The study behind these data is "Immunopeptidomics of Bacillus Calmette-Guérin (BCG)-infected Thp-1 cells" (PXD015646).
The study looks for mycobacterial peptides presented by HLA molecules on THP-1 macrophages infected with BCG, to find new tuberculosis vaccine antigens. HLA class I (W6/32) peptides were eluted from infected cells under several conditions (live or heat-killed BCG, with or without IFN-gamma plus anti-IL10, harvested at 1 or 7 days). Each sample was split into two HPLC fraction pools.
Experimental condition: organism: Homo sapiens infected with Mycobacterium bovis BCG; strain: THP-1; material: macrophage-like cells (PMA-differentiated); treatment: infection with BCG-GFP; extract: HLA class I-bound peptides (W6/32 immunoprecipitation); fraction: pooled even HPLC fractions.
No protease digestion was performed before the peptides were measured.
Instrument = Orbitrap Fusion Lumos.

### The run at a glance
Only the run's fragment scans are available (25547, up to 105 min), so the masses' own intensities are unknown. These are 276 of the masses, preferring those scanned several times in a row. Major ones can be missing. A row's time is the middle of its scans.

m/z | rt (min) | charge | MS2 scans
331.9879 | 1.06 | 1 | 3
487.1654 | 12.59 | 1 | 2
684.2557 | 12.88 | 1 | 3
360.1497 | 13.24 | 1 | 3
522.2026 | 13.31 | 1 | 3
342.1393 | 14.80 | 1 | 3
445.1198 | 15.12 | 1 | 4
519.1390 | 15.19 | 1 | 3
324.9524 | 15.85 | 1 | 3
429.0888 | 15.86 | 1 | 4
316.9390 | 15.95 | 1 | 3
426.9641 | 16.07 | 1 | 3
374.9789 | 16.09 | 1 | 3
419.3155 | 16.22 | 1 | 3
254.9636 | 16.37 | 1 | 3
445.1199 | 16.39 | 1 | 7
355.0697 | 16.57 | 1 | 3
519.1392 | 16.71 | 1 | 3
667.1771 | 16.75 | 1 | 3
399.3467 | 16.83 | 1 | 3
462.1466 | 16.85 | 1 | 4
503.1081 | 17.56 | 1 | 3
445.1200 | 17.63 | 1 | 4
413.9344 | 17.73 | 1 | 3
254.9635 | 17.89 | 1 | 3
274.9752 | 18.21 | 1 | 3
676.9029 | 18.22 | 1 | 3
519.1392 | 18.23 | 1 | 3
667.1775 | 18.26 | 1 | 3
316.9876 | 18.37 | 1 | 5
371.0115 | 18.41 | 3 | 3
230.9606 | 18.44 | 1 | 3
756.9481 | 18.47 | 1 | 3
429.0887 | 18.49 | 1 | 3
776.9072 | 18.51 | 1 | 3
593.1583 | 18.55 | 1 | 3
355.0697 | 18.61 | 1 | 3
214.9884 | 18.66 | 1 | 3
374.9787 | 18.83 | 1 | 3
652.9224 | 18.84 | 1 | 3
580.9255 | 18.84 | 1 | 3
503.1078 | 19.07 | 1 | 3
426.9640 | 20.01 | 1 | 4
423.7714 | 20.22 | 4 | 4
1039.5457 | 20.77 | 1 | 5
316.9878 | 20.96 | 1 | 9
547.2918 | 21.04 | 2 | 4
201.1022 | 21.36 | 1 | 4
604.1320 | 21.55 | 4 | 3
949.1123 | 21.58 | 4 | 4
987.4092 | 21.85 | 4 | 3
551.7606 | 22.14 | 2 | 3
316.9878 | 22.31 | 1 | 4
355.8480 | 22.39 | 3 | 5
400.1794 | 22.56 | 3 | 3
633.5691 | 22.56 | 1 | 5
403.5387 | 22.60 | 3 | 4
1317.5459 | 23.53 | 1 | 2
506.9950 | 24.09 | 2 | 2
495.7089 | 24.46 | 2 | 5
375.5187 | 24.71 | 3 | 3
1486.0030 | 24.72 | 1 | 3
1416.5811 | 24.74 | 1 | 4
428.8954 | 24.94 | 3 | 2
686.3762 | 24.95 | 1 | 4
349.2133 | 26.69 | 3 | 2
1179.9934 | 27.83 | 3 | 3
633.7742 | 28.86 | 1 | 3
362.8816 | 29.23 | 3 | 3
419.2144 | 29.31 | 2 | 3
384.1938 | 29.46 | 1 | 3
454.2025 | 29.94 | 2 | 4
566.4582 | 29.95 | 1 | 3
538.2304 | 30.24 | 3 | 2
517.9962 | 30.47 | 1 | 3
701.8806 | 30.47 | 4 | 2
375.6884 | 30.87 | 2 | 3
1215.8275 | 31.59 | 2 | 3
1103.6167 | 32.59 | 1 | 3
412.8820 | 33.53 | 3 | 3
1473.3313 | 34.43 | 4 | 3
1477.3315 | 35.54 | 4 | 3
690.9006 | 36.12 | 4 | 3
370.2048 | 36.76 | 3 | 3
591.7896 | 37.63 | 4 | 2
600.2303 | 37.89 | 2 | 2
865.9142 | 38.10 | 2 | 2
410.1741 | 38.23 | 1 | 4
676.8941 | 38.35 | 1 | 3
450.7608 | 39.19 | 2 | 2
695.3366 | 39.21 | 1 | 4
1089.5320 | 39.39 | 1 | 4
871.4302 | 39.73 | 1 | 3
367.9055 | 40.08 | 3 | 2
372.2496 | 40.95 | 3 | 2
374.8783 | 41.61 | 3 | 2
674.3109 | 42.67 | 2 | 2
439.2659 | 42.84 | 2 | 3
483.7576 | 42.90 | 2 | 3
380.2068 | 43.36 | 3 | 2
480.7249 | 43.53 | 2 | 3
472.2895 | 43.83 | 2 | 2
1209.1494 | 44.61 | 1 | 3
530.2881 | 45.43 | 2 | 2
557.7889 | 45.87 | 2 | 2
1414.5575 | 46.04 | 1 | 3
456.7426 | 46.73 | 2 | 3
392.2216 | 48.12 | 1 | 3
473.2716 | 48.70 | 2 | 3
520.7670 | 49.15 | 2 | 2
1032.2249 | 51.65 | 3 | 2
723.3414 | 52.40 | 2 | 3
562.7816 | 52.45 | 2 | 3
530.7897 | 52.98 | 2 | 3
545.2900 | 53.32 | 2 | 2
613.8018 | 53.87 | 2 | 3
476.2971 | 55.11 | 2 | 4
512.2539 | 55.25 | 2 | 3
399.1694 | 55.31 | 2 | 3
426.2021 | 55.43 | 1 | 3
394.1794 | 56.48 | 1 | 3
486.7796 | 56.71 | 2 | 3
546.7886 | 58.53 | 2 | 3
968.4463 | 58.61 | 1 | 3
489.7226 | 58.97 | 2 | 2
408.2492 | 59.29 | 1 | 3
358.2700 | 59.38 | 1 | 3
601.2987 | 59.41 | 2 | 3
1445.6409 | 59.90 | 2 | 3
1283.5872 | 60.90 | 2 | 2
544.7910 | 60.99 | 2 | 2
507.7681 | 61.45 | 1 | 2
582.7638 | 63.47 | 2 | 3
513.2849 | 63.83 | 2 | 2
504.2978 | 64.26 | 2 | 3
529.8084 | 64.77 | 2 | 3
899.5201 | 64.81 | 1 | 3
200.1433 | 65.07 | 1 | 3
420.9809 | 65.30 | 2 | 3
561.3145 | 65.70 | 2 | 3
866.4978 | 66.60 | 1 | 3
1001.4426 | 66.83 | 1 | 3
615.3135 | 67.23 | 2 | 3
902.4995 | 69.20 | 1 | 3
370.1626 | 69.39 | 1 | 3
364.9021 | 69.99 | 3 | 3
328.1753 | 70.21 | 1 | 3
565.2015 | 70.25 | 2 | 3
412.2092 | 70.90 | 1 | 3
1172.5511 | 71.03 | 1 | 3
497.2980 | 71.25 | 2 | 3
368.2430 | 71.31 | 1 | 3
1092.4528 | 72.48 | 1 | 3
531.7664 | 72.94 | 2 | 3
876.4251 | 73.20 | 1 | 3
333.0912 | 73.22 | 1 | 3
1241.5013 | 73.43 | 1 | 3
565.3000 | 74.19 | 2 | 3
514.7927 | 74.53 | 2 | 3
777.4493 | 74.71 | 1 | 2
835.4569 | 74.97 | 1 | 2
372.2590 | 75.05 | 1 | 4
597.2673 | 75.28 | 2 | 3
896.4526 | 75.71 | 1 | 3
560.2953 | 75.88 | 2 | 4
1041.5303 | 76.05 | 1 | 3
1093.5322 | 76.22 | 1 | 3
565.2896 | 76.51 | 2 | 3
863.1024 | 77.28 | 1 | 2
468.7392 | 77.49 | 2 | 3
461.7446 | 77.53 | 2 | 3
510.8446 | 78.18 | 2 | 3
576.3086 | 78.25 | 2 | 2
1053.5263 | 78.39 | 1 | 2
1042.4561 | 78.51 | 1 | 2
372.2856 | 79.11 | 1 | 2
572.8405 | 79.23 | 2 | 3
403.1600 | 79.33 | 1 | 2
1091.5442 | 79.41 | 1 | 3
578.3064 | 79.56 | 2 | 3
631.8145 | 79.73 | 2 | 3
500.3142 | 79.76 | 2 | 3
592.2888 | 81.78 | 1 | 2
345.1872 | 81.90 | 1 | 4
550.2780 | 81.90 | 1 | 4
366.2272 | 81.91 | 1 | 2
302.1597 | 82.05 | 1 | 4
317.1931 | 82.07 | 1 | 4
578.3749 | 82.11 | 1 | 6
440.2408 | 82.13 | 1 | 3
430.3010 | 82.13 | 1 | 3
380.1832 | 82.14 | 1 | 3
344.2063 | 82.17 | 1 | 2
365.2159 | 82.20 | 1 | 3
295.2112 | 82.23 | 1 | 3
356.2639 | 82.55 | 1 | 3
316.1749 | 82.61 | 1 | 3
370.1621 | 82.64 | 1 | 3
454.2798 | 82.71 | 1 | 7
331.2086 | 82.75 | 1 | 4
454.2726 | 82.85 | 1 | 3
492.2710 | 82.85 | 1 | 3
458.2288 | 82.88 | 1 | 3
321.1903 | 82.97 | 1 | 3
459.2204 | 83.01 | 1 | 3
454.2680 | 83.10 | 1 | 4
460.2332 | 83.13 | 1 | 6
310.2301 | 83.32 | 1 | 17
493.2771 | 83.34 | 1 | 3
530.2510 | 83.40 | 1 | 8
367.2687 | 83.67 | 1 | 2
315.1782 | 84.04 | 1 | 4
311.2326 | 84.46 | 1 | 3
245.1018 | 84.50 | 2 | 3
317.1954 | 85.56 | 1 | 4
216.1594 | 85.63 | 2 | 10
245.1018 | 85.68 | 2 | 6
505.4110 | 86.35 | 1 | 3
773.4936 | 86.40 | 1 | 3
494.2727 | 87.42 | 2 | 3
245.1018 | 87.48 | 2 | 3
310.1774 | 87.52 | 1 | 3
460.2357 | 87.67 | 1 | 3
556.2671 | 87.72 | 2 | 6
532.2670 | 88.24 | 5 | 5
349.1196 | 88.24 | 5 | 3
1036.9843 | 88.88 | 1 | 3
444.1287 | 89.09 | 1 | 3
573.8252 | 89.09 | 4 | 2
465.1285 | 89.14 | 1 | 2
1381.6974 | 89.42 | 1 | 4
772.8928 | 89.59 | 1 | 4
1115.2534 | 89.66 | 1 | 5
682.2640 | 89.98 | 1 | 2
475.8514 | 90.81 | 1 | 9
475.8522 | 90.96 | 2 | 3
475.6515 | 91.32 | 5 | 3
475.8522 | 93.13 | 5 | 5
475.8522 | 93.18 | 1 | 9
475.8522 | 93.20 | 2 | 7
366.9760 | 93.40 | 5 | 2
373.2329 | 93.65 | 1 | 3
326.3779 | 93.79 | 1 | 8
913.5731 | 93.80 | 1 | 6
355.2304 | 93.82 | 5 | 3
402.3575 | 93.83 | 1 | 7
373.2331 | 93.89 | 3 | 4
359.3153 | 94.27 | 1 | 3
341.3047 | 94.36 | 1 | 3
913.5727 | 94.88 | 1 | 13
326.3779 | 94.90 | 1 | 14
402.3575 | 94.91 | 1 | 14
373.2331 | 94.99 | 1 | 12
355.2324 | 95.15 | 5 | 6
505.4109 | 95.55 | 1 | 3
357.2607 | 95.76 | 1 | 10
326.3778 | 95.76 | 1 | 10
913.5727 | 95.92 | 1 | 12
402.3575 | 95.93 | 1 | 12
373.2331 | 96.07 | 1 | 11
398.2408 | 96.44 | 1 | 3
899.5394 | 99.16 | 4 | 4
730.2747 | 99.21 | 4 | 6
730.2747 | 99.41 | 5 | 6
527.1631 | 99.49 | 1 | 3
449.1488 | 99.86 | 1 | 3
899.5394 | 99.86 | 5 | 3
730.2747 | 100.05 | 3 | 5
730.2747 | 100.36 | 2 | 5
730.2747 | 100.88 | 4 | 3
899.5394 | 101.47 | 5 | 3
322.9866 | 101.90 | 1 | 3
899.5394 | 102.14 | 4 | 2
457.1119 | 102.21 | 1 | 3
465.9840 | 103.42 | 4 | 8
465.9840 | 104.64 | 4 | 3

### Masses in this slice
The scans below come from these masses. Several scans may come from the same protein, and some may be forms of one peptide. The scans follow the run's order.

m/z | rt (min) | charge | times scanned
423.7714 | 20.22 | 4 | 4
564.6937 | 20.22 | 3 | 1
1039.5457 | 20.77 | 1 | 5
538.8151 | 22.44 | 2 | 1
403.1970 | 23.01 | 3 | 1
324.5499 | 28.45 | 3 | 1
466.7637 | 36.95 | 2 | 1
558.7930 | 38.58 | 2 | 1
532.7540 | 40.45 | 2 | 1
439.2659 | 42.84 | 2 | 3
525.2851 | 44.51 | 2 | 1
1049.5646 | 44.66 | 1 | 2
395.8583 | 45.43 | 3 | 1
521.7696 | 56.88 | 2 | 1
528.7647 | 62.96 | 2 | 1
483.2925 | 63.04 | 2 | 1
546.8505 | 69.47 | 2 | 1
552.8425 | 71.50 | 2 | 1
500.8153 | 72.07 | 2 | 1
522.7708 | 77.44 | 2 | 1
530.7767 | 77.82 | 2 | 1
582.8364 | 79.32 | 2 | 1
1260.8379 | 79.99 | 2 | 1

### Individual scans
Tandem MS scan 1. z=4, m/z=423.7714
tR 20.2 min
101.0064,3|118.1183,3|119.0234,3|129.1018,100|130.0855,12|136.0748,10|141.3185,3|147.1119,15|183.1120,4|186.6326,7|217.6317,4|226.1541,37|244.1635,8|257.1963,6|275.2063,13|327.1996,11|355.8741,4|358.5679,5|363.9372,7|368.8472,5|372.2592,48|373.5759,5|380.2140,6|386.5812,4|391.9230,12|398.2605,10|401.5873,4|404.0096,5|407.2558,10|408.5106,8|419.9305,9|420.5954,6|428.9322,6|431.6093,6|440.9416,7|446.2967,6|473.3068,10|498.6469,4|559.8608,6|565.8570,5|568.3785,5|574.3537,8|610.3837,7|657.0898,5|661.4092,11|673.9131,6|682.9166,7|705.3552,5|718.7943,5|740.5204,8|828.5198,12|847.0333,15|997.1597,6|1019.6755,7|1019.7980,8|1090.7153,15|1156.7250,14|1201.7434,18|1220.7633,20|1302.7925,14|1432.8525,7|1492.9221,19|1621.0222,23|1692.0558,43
Fragment ions: y1-H2O at 129.1018 | y3 at 372.2592 | p at 1692.0558 | y13 at 1621.0222 | y12 at 1492.9221 | b10-H2O at 1201.7434 | y1 at 147.1119 | b11-H2O at 1302.7925 | y2 at 275.2063 | y1-NH3 at 130.0855 | int(TPK) at 327.1996 | imm(Y) at 136.0748 | b10 3+ at 407.2558 | y4 at 473.3068 | y5 at 574.3537 | b6 at 740.5204 | y3 2+ at 186.6326 | b10 2+ at 610.3837 | y11 2+ at 682.9166 | b11 3+ at 440.9416 | y11-H2O 2+ at 673.9131 | y2-H2O at 257.1963 | b9 2+ at 559.8608 | b9 3+ at 373.5759 | b2-NH3 at 183.1120
Hits: {"AKKRKKKSYTTPKK": "confident"}
Source protein: Ubiquitin-ribosomal protein eS31 fusion protein (RPS27A, P62979, Homo sapiens)

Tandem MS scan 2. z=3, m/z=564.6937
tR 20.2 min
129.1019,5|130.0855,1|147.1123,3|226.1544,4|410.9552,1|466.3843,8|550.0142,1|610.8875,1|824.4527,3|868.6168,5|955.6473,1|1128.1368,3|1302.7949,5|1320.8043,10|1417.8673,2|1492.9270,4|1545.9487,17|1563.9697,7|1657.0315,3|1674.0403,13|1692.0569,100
Fragment ions: p at 1692.0569 | b13 at 1545.9487 | b11 at 1320.8043 | y1-H2O at 129.1019 | b11-H2O at 1302.7949 | b7 at 868.6168 | y12 at 1492.9270 | y7 at 824.4527 | y1 at 147.1123 | b12 at 1417.8673 | b8 at 955.6473 | y1-NH3 at 130.0855
Hits: {"AKKRKKKSYTTPKK": "fairly confident"}
Source protein: Ubiquitin-ribosomal protein eS31 fusion protein (RPS27A, P62979, Homo sapiens)

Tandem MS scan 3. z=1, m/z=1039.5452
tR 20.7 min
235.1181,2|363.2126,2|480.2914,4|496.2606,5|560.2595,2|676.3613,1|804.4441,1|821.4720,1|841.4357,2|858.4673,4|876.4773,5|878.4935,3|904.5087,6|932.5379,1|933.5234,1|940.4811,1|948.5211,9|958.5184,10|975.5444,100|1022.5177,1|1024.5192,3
Fragment ions: p-CH4SO at 975.5444 | y8-CH4SO at 904.5087 | b5-CH4SO at 496.2606 | b8-CH4SO at 858.4673 | y4 at 480.2914 | b5 at 560.2595 | y7-NH3 at 804.4441 | y7 at 821.4720 | p-NH3 at 1022.5177
Hits: {"AM(ox)NARPHKV": "fairly confident"}
Source protein: Heterogeneous nuclear ribonucleoprotein A1 (HNRNPA1, P09651, Homo sapiens) (or a close relative)

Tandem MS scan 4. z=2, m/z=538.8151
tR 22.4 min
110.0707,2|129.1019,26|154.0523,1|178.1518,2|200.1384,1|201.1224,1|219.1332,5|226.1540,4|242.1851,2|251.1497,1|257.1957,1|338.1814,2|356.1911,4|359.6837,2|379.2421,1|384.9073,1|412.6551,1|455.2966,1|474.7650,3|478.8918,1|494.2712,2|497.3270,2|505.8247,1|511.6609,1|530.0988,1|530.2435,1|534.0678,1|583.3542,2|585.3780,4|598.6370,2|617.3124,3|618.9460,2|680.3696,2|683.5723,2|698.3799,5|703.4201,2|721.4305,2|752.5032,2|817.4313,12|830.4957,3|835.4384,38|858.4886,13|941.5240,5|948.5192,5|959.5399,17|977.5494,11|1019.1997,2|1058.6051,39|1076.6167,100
Fragment ions: p at 1076.6167 | y7 at 835.4384 | b8 at 959.5399 | b7 at 858.4886 | y7-H2O at 817.4313 | b8-H2O at 941.5240 | y8 at 948.5192 | y2 at 219.1332 | y6 at 698.3799 | y3 at 356.1911 | y8 2+ at 474.7650 | a7 at 830.4957 | b4 at 494.2712 | y5 at 583.3542 | y6-H2O at 680.3696 | imm(H) at 110.0707 | y3-H2O at 338.1814 | b6-H2O at 703.4201 | b2 at 242.1851 | b6 at 721.4305 | b3 at 379.2421 | y2-H2O at 201.1224
Hits: {"KLHDKVHTV": "confident"}
Source protein: Propionyl-CoA carboxylase alpha chain, mitochondrial (PCCA, P05165, Homo sapiens)

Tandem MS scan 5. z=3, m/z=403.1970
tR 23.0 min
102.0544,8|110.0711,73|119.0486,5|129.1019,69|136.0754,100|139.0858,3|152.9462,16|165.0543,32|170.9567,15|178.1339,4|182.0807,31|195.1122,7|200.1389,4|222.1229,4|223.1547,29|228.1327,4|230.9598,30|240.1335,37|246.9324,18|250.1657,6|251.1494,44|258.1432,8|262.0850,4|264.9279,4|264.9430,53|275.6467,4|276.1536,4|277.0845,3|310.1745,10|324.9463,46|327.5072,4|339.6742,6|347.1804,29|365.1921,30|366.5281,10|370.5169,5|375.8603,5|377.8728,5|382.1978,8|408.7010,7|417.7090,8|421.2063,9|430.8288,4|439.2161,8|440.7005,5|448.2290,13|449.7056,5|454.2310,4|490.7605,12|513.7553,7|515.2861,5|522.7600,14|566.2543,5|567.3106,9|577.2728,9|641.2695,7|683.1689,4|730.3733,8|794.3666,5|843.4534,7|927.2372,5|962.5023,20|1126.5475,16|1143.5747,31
Fragment ions: imm(Y) at 136.0754 | imm(H) at 110.0711 | b2 at 251.1494 | int(EK-H2O) at 240.1335 | y1 at 182.0807 | b3 at 365.1921 | b3-H2O at 347.1804 | a2 at 223.1547 | b8-CH4SO at 962.5023 | b4-CH4SO at 448.2290 | y2 at 310.1745 | b5-CH4SO at 577.2728 | y4 at 567.3106 | y3-H2O at 421.2063 | int(EK) at 258.1432 | imm(E) at 102.0544 | y3 at 439.2161 | b5 at 641.2695 | b8 2+ at 513.7553 | y5-H2O 2+ at 339.6742 | b7 2+ at 449.7056 | b7-H2O 2+ at 440.7005 | int(LN) at 228.1327 | int(NM(ox)) at 262.0850 | y4-NH3 2+ at 275.6467 | int(LN-CO) at 200.1389 | int(M(ox)E) at 277.0845
Hits: {"HLNM(ox)EKEKY": "confident"}
Source protein: Probable JmjC domain-containing histone demethylation protein 2C (JMJD1C, Q15652, Homo sapiens)

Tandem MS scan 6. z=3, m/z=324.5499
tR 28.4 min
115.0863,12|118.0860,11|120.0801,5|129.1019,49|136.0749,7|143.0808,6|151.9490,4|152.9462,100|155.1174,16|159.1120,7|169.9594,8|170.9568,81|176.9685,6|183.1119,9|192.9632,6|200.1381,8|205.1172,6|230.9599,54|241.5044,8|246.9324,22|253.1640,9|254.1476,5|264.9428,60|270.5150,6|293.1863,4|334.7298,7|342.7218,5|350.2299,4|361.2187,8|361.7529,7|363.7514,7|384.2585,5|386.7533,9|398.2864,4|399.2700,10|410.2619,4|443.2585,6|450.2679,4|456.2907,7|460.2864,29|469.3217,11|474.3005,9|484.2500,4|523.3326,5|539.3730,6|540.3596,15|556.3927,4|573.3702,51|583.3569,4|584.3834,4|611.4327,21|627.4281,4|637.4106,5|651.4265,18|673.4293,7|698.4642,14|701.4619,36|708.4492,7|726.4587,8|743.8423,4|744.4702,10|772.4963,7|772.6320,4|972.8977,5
Fragment ions: y5 at 573.3702 | y6 at 701.4619 | y4 at 460.2864 | b6-NH3 at 651.4265 | y1 at 118.0860 | int(AKIR) at 469.3217 | b4 at 399.2700 | b2-NH3 at 183.1119 | b3-H2O at 253.1640 | y7 2+ at 386.7533 | b2 at 200.1381 | b6 2+ at 334.7298 | y7 at 772.4963 | int(IRVS) at 456.2907 | y2 at 205.1172 | y4-NH3 at 443.2585 | b3-NH3 at 254.1476 | y6-NH3 2+ at 342.7218 | b7 2+ at 384.2585 | int(KIR) at 398.2864
Hits: {"KAAKIRVSV": "confident"}
Source protein: General transcription factor IIH subunit 2-like protein (GTF2H2C, Q6P1K8, Homo sapiens) (or a close relative)

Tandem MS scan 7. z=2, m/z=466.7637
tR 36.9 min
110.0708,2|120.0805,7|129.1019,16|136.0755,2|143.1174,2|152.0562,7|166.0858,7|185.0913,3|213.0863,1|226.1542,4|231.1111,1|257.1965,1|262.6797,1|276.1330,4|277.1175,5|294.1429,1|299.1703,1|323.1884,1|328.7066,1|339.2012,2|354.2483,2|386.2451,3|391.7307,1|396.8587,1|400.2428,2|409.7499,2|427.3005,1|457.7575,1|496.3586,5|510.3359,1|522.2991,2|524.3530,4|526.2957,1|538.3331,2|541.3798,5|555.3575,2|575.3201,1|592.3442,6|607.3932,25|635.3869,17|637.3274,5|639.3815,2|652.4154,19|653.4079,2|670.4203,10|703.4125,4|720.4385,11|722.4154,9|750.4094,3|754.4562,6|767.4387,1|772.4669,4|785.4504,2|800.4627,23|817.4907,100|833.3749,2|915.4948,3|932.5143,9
Fragment ions: y7 at 817.4907 | y7-NH3 at 800.4627 | int(PKKGIQ) at 652.4154 | y6 at 720.4385 | p at 932.5143 | y1 at 166.0858 | imm(F) at 120.0805 | y5 at 592.3442 | y2-NH3 at 277.1175 | y6-NH3 at 703.4125 | int(PKKGI) at 524.3530 | int(PK) at 226.1542 | y2-H2O at 276.1330 | a2 at 185.0913 | b7-NH3 at 750.4094 | b6 at 639.3815 | int(PKK) at 354.2483 | y2 at 294.1429 | int(KK) at 257.1965 | b2 at 213.0863 | b5 at 526.2957 | y5-NH3 at 575.3201 | p-H2O 2+ at 457.7575 | int(GIQ) at 299.1703 | b7 at 767.4387 | int(KKGI) at 427.3005
Hits: {"DPKKGIQF": "confident"}
Source protein: Cytohesin-1 (CYTH1, Q15438, Homo sapiens) (or a close relative)

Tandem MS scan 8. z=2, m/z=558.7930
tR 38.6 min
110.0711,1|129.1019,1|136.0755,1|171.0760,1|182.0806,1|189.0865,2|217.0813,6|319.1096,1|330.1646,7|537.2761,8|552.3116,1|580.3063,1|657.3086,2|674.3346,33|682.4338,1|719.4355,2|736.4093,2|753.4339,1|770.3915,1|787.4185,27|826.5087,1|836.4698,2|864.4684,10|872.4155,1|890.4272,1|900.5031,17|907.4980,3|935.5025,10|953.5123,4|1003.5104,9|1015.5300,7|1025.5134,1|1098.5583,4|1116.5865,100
Fragment ions: y5 at 674.3346 | y6 at 787.4185 | y7 at 900.5031 | b8 at 935.5025 | b7 at 864.4684 | y4 at 537.2761 | y8 at 1015.5300 | b3 at 330.1646 | b2 at 217.0813 | a7 at 836.4698 | b6 at 736.4093 | a2 at 189.0865 | y5-NH3 at 657.3086 | imm(H) at 110.0711 | y1 at 182.0806 | imm(Y) at 136.0755 | a5 at 552.3116 | y6-NH3 at 770.3915 | b5 at 580.3063
Hits: {"TDILHRQAY": "confident"}
Source protein: Proline-rich protein 12 (PRR12, Q9ULL5, Homo sapiens)

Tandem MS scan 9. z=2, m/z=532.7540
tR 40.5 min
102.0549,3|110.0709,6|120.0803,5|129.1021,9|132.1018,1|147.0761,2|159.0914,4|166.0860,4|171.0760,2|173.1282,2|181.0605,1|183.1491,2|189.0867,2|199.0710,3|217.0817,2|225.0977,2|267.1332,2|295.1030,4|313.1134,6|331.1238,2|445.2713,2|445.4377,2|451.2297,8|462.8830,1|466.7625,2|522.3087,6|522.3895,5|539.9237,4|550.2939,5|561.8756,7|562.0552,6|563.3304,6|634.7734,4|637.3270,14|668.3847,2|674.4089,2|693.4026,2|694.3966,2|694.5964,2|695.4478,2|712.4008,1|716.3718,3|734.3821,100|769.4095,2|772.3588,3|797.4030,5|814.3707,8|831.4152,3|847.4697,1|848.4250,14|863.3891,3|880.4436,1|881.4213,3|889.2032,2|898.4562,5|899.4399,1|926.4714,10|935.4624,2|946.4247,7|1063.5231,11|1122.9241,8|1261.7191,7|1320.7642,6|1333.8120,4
Fragment ions: y6 at 734.3821 | y5 at 637.3270 | y7 at 848.4250 | y3 at 451.2297 | b3-H2O at 313.1134 | y4 at 550.2939 | imm(F) at 120.0803 | y1 at 166.0860 | a1 at 102.0549 | b2-H2O at 199.0710 | y6-H2O at 716.3718 | b3 at 331.1238 | y8 at 935.4624 | b2 at 217.0817 | a2 at 189.0867
Hits: {"ESNPSVREF": "confident"}
Source protein: Indoleamine 2,3-dioxygenase 1 (IDO1, P14902, Homo sapiens)

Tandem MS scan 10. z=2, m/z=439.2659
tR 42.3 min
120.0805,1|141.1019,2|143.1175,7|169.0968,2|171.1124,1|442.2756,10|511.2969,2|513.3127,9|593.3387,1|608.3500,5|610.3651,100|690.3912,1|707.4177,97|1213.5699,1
Fragment ions: y6 at 610.3651 | y7 at 707.4177 | y4 at 442.2756 | y5 at 513.3127 | a2 at 143.1175 | y2-H2O at 169.0968 | y7-NH3 at 690.3912 | y6-NH3 at 593.3387 | b2 at 171.1124
Hits: {"VAPPARVAP": "leaning", "GIPPAPRGI": "doubtful"}

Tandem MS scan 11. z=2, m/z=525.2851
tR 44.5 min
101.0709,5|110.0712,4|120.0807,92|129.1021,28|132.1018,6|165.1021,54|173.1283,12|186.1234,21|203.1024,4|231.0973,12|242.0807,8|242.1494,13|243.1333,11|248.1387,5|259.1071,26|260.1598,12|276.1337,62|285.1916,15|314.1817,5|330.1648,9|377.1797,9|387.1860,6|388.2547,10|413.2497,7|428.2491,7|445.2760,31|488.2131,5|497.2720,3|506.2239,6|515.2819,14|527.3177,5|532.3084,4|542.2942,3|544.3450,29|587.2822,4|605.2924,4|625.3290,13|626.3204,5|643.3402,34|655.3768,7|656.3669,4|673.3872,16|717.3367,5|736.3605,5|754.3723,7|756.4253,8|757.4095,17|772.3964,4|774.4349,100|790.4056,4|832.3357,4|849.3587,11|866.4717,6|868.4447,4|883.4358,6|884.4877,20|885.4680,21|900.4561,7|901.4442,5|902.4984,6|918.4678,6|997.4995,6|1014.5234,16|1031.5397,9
Fragment ions: y7 at 774.4349 | imm(F) at 120.0807 | b2 at 276.1337 | y4 at 445.2760 | y5 at 544.3450 | b2-NH3 at 259.1071 | int(GK) at 186.1234 | y8-NH3 at 885.4680 | y8-H2O at 884.4877 | y7-NH3 at 757.4095 | y6 at 673.3872 | int(VGK) at 285.1916 | y2-H2O at 242.1494 | int(TE) at 231.0973 | y2 at 260.1598 | y2-NH3 at 243.1333 | y3 at 388.2547 | b3 at 377.1797 | int(TEV) at 330.1648 | y7-H2O at 756.4253 | int(VGKQ) at 413.2497 | y6-H2O at 655.3768 | b8-H2O at 900.4561 | y4-NH3 at 428.2491 | int(TEVG) at 387.1860 | y8 at 902.4984 | b8 at 918.4678 | b4 at 506.2239 | y1 at 132.1018 | a2 at 248.1387 | imm(Q) at 101.0709 | b4-H2O at 488.2131 | int(GKQ) at 314.1817 | b8-NH3 at 901.4442 | y5-NH3 at 527.3177 | b5 at 605.2924 | b7-H2O at 772.3964 | b7 at 790.4056 | int(TE-CO) at 203.1024 | y6-NH3 at 656.3669 | b5-H2O at 587.2822
Hits: {"FQTEVGKQL": "confident"}
Source protein: Integrin beta-2 (ITGB2, P05107, Homo sapiens)

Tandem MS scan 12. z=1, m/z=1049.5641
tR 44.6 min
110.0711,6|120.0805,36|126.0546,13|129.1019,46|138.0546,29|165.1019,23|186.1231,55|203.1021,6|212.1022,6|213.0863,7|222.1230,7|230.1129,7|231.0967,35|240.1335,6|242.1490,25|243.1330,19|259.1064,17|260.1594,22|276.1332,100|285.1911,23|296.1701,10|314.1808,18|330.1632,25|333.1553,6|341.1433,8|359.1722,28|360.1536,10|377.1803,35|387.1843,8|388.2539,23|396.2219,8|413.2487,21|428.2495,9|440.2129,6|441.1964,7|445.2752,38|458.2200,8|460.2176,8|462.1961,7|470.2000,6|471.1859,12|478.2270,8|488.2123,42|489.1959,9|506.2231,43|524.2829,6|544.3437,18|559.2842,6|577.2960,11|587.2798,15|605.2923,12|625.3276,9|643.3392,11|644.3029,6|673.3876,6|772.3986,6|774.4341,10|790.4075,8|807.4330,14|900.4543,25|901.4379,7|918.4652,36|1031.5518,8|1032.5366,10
The same neutral mass as scan 11, at another charge and at about the same time. The peaks in common include that scan's b7, b8, y2, y3, y4, y5, y6 and y7.
Fragment ions: b2 at 276.1332 | int(GK) at 186.1231 | b4 at 506.2231 | b4-H2O at 488.2123 | y4 at 445.2752 | b8 at 918.4652 | imm(F) at 120.0805 | int(TE) at 231.0967 | b3 at 377.1803 | y2-H2O at 242.1490 | int(TEV) at 330.1632 | b8-H2O at 900.4543 | y3 at 388.2539 | int(VGK) at 285.1911 | y2 at 260.1594 | int(VGKQ) at 413.2487 | y5 at 544.3437 | int(GKQ) at 314.1808 | b5-H2O at 587.2798 | b5 at 605.2923 | a5 at 577.2960 | p-NH3 at 1032.5366 | y7 at 774.4341 | y4-NH3 at 428.2495 | b4-NH3 at 489.1959 | a4 at 478.2270 | b7 at 790.4075 | p-H2O at 1031.5518 | int(QTEV) at 458.2200 | int(TEVG) at 387.1843 | b8-NH3 at 901.4379 | int(QT) at 230.1129 | int(TE-H2O) at 213.0863 | int(QT-H2O) at 212.1022 | y6 at 673.3876 | b7-H2O at 772.3986 | int(TE-CO) at 203.1021 | b6-H2O at 644.3029
Hits: {"FQTEVGKQL": "confident"}
Source protein: Integrin beta-2 (ITGB2, P05107, Homo sapiens)

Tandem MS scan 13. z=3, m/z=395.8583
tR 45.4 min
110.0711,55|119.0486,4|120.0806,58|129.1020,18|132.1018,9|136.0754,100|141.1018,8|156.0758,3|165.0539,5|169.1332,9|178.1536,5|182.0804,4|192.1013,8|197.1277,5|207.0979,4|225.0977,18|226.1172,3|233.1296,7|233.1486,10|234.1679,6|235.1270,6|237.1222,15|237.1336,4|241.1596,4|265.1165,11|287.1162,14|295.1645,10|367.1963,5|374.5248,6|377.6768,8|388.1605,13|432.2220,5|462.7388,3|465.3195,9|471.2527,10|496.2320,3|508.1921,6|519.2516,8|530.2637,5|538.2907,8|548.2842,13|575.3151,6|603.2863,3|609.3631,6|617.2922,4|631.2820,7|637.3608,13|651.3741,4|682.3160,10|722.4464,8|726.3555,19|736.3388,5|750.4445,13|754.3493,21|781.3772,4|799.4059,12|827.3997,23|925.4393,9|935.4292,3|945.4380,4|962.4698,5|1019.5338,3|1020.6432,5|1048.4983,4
Fragment ions: imm(Y) at 136.0754 | imm(H) at 110.0711 | b7-CH4SO at 827.3997 | b6 at 754.3493 | int(YSH) at 388.1605 | y5 at 682.3160 | y2 at 295.1645 | y1 at 132.1018 | y7 at 925.4393 | b6 2+ at 377.6768 | y4 at 519.2516 | a2 at 233.1296 | p-CH4SO 3+ at 374.5248 | b2-CH4SO at 197.1277 | b6-H2O at 736.3388 | y3 at 432.2220
Hits: {"M(ox)LDKYSHYL": "confident"}
Source protein: Dedicator of cytokinesis protein 11 (DOCK11, Q5JSL3, Homo sapiens)

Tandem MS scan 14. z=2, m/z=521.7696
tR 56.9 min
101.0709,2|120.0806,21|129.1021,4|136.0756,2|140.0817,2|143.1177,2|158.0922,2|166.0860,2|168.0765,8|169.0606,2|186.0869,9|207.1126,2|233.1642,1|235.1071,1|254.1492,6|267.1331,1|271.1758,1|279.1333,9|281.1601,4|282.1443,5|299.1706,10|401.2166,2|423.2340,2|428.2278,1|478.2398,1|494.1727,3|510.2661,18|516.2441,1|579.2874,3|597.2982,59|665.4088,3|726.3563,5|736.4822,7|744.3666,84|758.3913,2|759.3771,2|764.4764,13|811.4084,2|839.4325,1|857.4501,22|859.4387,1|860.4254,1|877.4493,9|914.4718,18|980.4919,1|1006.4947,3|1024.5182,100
Fragment ions: y6 at 744.3666 | y5 at 597.2982 | y7 at 857.4501 | imm(F) at 120.0806 | y8 at 914.4718 | y4 at 510.2661 | b3 at 299.1706 | b2 at 186.0869 | b8 at 877.4493 | b2-H2O at 168.0765 | y6-H2O at 726.3563 | b3-NH3 at 282.1443 | b3-H2O at 281.1601 | y5-H2O at 579.2874 | b2-NH3 at 169.0606 | y3 at 423.2340 | b7-H2O at 758.3913 | b7-NH3 at 759.3771 | a1 at 101.0709 | a2 at 158.0922 | y1 at 166.0860 | int(FS-CO) at 207.1126 | b8-H2O at 859.4387 | int(FS) at 235.1071 | y2 at 267.1331 | a3 at 271.1758 | b8-NH3 at 860.4254 | b4-H2O at 428.2278 | y7-H2O at 839.4325 | int(FSSR) at 478.2398 | b5-NH3 at 516.2441
Hits: {"QGIFSSRTF": "confident"}
Source protein: Secretory carrier-associated membrane protein 2 (SCAMP2, O15127, Homo sapiens)

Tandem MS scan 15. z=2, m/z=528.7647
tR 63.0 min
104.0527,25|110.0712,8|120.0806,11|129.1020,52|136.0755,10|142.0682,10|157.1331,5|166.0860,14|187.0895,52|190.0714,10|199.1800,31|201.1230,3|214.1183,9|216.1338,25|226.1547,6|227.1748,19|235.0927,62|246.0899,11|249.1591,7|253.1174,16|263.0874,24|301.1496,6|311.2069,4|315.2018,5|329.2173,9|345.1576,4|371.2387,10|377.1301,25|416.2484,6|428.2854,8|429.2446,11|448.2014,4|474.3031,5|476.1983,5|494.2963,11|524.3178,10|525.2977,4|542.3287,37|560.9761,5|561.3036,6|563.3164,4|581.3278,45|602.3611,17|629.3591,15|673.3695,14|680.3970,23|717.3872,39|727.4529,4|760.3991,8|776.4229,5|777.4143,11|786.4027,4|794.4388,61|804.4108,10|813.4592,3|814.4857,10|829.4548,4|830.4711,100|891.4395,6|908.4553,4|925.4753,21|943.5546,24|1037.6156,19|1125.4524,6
Fragment ions: a2 at 235.0927 | y7 at 794.4388 | y5 at 581.3278 | b3 at 377.1301 | imm(M) at 104.0527 | b2 at 263.0874 | y6 at 680.3970 | y8 at 925.4753 | y2 at 253.1174 | y1 at 166.0860 | y7-NH3 at 777.4143 | imm(F) at 120.0806 | y4 at 494.2963 | int(NVSK) at 429.2446 | b7 at 804.4108 | int(SKI) at 329.2173 | int(VSKI) at 428.2854 | int(SKIS) at 416.2484 | b8 at 891.4395 | int(NVS) at 301.1496 | y7-H2O at 776.4229 | int(VSK) at 315.2018 | b4 at 476.1983 | a4 at 448.2014 | y5-H2O at 563.3164 | int(MNV) at 345.1576 | int(SKI-H2O) at 311.2069 | y8-NH3 at 908.4553 | b7-H2O at 786.4027
Hits: {"MMNVSKISF": "confident"}
Source protein: Sodium-coupled neutral amino acid symporter 2 (SLC38A2, Q96QD8, Homo sapiens)

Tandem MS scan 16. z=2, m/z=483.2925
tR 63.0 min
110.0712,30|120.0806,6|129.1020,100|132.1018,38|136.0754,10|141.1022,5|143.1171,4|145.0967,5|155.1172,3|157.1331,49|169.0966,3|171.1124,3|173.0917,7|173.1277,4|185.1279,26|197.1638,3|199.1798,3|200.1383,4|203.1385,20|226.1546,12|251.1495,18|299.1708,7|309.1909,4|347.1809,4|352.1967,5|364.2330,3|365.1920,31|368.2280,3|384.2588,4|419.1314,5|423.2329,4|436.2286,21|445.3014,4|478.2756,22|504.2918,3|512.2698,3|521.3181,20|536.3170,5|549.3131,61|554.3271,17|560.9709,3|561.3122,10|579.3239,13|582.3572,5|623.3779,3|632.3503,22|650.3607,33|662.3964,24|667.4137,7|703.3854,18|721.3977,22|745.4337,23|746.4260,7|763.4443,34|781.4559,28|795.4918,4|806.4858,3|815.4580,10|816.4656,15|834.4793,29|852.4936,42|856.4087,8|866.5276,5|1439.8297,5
Fragment ions: b5 at 549.3131 | a2 at 157.1331 | y8 at 852.4936 | y1 at 132.1018 | b7 at 763.4443 | int(NLH) at 365.1920 | imm(H) at 110.0712 | b8 at 834.4793 | y7 at 781.4559 | b2 at 185.1279 | b6 at 662.3964 | b7-H2O at 745.4337 | int(NLHI) at 478.2756 | int(ANLH) at 436.2286 | y2 at 203.1385 | a5 at 521.3181 | int(LH) at 251.1495 | y5 at 554.3271 | b8-H2O at 816.4656 | int(TA) at 173.0917 | b3 at 299.1708 | y6 at 667.4137 | y5-H2O at 536.3170 | int(HIT) at 352.1967 | int(TA-CO) at 145.0967 | int(HITA) at 423.2329 | int(LHI) at 364.2330 | a8 at 806.4858
Hits: {"LANLHITAL": "confident"}
Source protein: Dual specificity protein phosphatase 5 (DUSP5, Q16690, Homo sapiens)

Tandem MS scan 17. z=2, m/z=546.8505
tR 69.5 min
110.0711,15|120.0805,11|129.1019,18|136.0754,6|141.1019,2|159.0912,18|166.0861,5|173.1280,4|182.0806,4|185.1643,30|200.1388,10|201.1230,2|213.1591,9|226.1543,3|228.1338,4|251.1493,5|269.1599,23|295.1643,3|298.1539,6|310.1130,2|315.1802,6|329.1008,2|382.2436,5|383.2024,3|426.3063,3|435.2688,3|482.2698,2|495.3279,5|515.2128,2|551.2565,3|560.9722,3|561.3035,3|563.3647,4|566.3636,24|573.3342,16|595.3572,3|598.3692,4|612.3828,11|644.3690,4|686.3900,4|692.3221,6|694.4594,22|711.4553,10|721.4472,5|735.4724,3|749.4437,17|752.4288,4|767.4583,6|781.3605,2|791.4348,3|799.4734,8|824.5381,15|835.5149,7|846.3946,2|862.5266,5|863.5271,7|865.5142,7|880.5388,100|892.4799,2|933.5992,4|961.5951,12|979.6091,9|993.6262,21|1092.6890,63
Fragment ions: y7 at 880.5388 | p at 1092.6890 | a2 at 185.1643 | y5 at 566.3636 | y2 at 269.1599 | y6 at 694.4594 | y8 at 993.6262 | imm(W) at 159.0912 | imm(H) at 110.0711 | b7 at 824.5381 | b8 at 961.5951 | int(KA) at 200.1388 | b6 at 711.4553 | b2 at 213.1591 | int(WK) at 315.1802 | y3 at 382.2436 | y4 at 495.3279 | y2-H2O at 251.1493 | b5 at 598.3692 | a8 at 933.5992 | int(KALI) at 426.3063 | int(ALIH) at 435.2688
Hits: {"VIWKALIHL": "confident"}
Source protein: Integrin beta-2 (ITGB2, P05107, Homo sapiens)

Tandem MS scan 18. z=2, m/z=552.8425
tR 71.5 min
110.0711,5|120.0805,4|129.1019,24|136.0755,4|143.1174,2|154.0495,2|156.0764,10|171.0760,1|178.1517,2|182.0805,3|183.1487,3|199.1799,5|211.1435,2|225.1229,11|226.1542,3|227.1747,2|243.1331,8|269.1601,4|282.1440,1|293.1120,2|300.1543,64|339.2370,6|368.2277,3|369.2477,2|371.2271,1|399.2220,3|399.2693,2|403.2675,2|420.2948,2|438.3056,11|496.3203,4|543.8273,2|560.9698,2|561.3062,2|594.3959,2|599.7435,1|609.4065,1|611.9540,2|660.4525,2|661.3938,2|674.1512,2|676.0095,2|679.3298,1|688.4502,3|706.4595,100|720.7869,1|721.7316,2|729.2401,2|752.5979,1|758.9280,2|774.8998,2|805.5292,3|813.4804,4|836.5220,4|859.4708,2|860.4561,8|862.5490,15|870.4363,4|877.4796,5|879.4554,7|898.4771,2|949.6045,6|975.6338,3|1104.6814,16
Fragment ions: y6 at 706.4595 | b3 at 300.1543 | p at 1104.6814 | y8 at 862.5490 | b2-H2O at 225.1229 | int(VPIK) at 438.3056 | y1 at 156.0764 | b2 at 243.1331 | int(PIK) at 339.2370 | b9 at 949.6045 | imm(H) at 110.0711 | b8 at 836.5220 | y2 at 269.1601 | y4 at 496.3203 | y9 at 975.6338 | b4 at 399.2220 | y3 at 368.2277 | int(PI-CO) at 183.1487 | y7 at 805.5292 | y7 2+ at 403.2675 | int(PI) at 211.1435 | b3-H2O at 282.1440 | a4 at 371.2271 | y5 at 609.4065
Hits: {"(ac)-SIGVPIKVLH": "confident"}
Source protein: Small nuclear ribonucleoprotein Sm D3 (SNRPD3, P62318, Homo sapiens)

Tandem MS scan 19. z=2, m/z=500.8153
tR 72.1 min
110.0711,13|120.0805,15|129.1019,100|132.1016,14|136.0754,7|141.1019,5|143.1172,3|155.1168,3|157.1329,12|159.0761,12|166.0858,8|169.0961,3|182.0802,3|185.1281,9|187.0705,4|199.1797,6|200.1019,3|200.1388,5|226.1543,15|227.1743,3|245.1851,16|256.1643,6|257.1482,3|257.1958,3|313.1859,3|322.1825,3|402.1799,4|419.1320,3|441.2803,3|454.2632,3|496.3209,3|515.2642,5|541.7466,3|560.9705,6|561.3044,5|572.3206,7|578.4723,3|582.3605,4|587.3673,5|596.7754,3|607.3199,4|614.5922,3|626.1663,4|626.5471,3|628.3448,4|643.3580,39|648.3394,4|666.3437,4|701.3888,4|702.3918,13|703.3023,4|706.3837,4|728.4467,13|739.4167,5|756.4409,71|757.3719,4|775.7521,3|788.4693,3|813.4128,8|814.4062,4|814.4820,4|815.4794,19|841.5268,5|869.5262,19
Fragment ions: b7 at 756.4409 | b6 at 643.3580 | b8 at 869.5262 | y2 at 245.1851 | y1 at 132.1016 | a7 at 728.4467 | b5 at 572.3206 | b7-NH3 at 739.4167 | a8 at 841.5268 | int(AQMA) at 402.1799 | b6 2+ at 322.1825 | b4 at 441.2803 | y2-H2O at 227.1743 | int(LAQ) at 313.1859
Hits: {"KLAQMAILL": "confident"}
Source protein: Protein angel homolog 1 (ANGEL1, Q9UNK9, Homo sapiens)

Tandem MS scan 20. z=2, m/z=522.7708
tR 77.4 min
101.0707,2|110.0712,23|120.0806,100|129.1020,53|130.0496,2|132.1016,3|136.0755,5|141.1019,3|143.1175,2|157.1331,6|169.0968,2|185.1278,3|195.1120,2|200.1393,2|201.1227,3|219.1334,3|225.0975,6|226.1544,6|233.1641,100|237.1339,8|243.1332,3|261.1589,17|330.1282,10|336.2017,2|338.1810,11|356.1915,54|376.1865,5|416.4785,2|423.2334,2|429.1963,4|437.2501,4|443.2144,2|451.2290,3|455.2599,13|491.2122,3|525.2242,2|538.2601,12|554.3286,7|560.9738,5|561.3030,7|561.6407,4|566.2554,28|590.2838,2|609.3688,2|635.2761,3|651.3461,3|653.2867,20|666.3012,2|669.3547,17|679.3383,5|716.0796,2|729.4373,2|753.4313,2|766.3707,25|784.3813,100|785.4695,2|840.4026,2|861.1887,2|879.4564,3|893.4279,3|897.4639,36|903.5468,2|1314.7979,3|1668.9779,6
Fragment ions: a2 at 233.1641 | y7 at 784.3813 | imm(F) at 120.0806 | y3 at 356.1915 | y8 at 897.4639 | y7-H2O at 766.3707 | imm(H) at 110.0712 | b2 at 261.1589 | y6 at 669.3547 | y4 at 455.2599 | y3-H2O at 338.1810 | int(DDV) at 330.1282 | int(VH) at 237.1339 | y5 at 554.3286 | int(HS) at 225.0975 | b3 at 376.1865 | int(DDVV) at 429.1963 | y4-H2O at 437.2501 | y6-H2O at 651.3461 | y1 at 132.1016 | y2 at 219.1334 | int(DVVH) at 451.2290 | y2-H2O at 201.1227 | b4 at 491.2122 | y8-H2O at 879.4564 | int(LDDV) at 443.2144 | b5 at 590.2838 | int(VVH) at 336.2017 | int(VVHS) at 423.2334
Hits: {"FLDDVVHSL": "confident"}
Source protein: Probable JmjC domain-containing histone demethylation protein 2C (JMJD1C, Q15652, Homo sapiens)

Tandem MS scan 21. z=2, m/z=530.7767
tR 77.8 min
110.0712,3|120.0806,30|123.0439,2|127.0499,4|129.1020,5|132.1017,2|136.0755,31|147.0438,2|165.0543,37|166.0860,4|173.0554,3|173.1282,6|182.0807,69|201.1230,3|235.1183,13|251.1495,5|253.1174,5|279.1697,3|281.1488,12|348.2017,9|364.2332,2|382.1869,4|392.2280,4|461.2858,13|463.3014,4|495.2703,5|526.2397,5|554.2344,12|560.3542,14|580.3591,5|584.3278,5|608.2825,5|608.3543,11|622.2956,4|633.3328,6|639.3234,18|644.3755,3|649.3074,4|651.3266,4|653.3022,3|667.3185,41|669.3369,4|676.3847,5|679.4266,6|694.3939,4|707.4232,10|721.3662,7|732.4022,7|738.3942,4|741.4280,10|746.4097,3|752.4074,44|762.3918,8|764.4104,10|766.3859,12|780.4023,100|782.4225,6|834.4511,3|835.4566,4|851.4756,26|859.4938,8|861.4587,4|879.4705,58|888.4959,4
Fragment ions: b7 at 780.4023 | y1 at 182.0807 | b8 at 879.4705 | a7 at 752.4074 | b6 at 667.3185 | imm(Y) at 136.0755 | imm(F) at 120.0806 | a8 at 851.4756 | a6 at 639.3234 | int(PHLLV) at 560.3542 | int(PH) at 235.1183 | int(PHLL) at 461.2858 | b5 at 554.2344 | y2 at 281.1488 | y6 at 741.4280 | int(PHL) at 348.2017 | b7-H2O at 762.3918 | int(FPHL) at 495.2703 | a5 at 526.2397 | int(HL) at 251.1495 | y7 at 888.4959 | b8-H2O at 861.4587 | int(FPH) at 382.1869 | int(HLLV) at 463.3014 | b6-H2O at 649.3074 | b2 at 173.0554 | y5 at 644.3755 | imm(H) at 110.0712 | int(HLL) at 364.2332
Hits: {"GDFPHLLVY": "confident"}
Source protein: Replication factor C subunit 3 (RFC3, P40938, Homo sapiens)

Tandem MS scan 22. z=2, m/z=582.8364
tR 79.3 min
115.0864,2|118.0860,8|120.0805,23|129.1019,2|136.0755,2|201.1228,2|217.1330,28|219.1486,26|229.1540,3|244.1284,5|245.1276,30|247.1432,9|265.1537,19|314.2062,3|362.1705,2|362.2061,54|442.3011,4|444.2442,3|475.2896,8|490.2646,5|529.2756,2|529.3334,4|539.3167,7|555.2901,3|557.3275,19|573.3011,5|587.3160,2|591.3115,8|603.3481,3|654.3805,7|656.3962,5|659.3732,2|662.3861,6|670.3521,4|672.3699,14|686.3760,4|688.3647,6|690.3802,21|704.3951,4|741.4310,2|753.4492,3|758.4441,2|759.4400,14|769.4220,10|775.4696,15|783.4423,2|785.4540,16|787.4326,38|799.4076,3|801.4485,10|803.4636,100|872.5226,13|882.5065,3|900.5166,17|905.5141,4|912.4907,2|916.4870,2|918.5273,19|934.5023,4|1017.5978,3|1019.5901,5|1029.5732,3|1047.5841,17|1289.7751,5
Fragment ions: b7 at 803.4636 | y3 at 362.2061 | int(PF) at 245.1276 | int(PF-CO) at 217.1330 | a2 at 219.1486 | imm(F) at 120.0805 | b6 at 690.3802 | y8 at 918.5273 | y2 at 265.1537 | b8 at 900.5166 | b9 at 1047.5841 | b7-H2O at 785.4540 | a7 at 775.4696 | b6-H2O at 672.3699 | a8 at 872.5226 | b2 at 247.1432 | b5 at 591.3115 | y1 at 118.0860 | y4 at 475.2896 | a6 at 662.3861 | b4 at 490.2646 | a9 at 1019.5901 | b5-H2O at 573.3011 | int(DK) at 244.1284 | int(KTVL) at 442.3011 | int(TVL) at 314.2062 | y9 at 1017.5978 | b9-H2O at 1029.5732 | b8-H2O at 882.5065 | int(VDKT) at 444.2442 | int(TV) at 201.1228 | b3 at 362.1705
Hits: {"FVDKTVLPFV": "confident"}
Source protein: Integrin beta-2 (ITGB2, P05107, Homo sapiens) (or a close relative)

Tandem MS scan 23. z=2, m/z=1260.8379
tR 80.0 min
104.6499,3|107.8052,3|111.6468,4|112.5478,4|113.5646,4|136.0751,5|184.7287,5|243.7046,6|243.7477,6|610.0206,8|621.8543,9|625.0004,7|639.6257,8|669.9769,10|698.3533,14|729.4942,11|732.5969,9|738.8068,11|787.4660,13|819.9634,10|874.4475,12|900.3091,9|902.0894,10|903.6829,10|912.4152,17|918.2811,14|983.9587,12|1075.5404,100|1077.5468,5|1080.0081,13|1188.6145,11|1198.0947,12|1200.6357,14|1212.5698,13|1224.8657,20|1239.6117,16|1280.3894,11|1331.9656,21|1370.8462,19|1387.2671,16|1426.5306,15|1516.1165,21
Fragment ions: no assignments
Hits: no peptide assigned

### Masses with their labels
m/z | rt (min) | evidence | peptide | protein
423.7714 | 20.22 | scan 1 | AKKRKKKSYTTPKK | RPS27A
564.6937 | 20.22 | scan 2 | AKKRKKKSYTTPKK | RPS27A
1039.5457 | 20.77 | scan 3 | AM(ox)NARPHKV | HNRNPA1 (or a close relative)
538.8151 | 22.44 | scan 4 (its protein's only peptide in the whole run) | KLHDKVHTV | PCCA (rests on one peptide)
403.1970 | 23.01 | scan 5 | HLNM(ox)EKEKY | JMJD1C
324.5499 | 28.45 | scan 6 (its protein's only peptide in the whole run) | KAAKIRVSV | GTF2H2C (or a close relative) (rests on one peptide)
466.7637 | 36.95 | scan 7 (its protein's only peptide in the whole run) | DPKKGIQF | CYTH1 (or a close relative) (rests on one peptide)
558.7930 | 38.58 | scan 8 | TDILHRQAY | PRR12
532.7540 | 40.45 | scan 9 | ESNPSVREF | IDO1
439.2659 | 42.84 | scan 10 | VAPPARVAP (uncertain) | -
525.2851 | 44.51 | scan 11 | FQTEVGKQL | ITGB2
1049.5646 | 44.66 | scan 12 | FQTEVGKQL | ITGB2
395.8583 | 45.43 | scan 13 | M(ox)LDKYSHYL | DOCK11
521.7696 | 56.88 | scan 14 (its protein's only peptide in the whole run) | QGIFSSRTF | SCAMP2 (rests on one peptide)
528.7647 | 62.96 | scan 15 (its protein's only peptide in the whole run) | MMNVSKISF | SLC38A2 (rests on one peptide)
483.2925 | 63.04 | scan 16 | LANLHITAL | DUSP5
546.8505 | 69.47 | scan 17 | VIWKALIHL | ITGB2
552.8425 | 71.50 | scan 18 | (ac)-SIGVPIKVLH | SNRPD3
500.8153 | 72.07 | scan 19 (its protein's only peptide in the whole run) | KLAQMAILL | ANGEL1 (rests on one peptide)
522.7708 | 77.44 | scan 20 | FLDDVVHSL | JMJD1C
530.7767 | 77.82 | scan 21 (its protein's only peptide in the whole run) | GDFPHLLVY | RFC3 (rests on one peptide)
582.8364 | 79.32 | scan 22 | FVDKTVLPFV | ITGB2 (or a close relative)
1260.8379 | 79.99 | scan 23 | not assigned | -

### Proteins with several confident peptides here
- Scans 5 and 20: 2 peptides of Probable JmjC domain-containing histone demethylation protein 2C (JMJD1C, Q15652, Homo sapiens). These scans cover residues 242-250 and 588-596 of its 2540 residues.
- Scans 11, 12, 17 and 22: 3 peptides of Integrin beta-2 (ITGB2, P05107, Homo sapiens). These scans cover residues 171-180, 217-225 and 721-729 of its 769 residues. 1 of the peptides could also come from a close relative.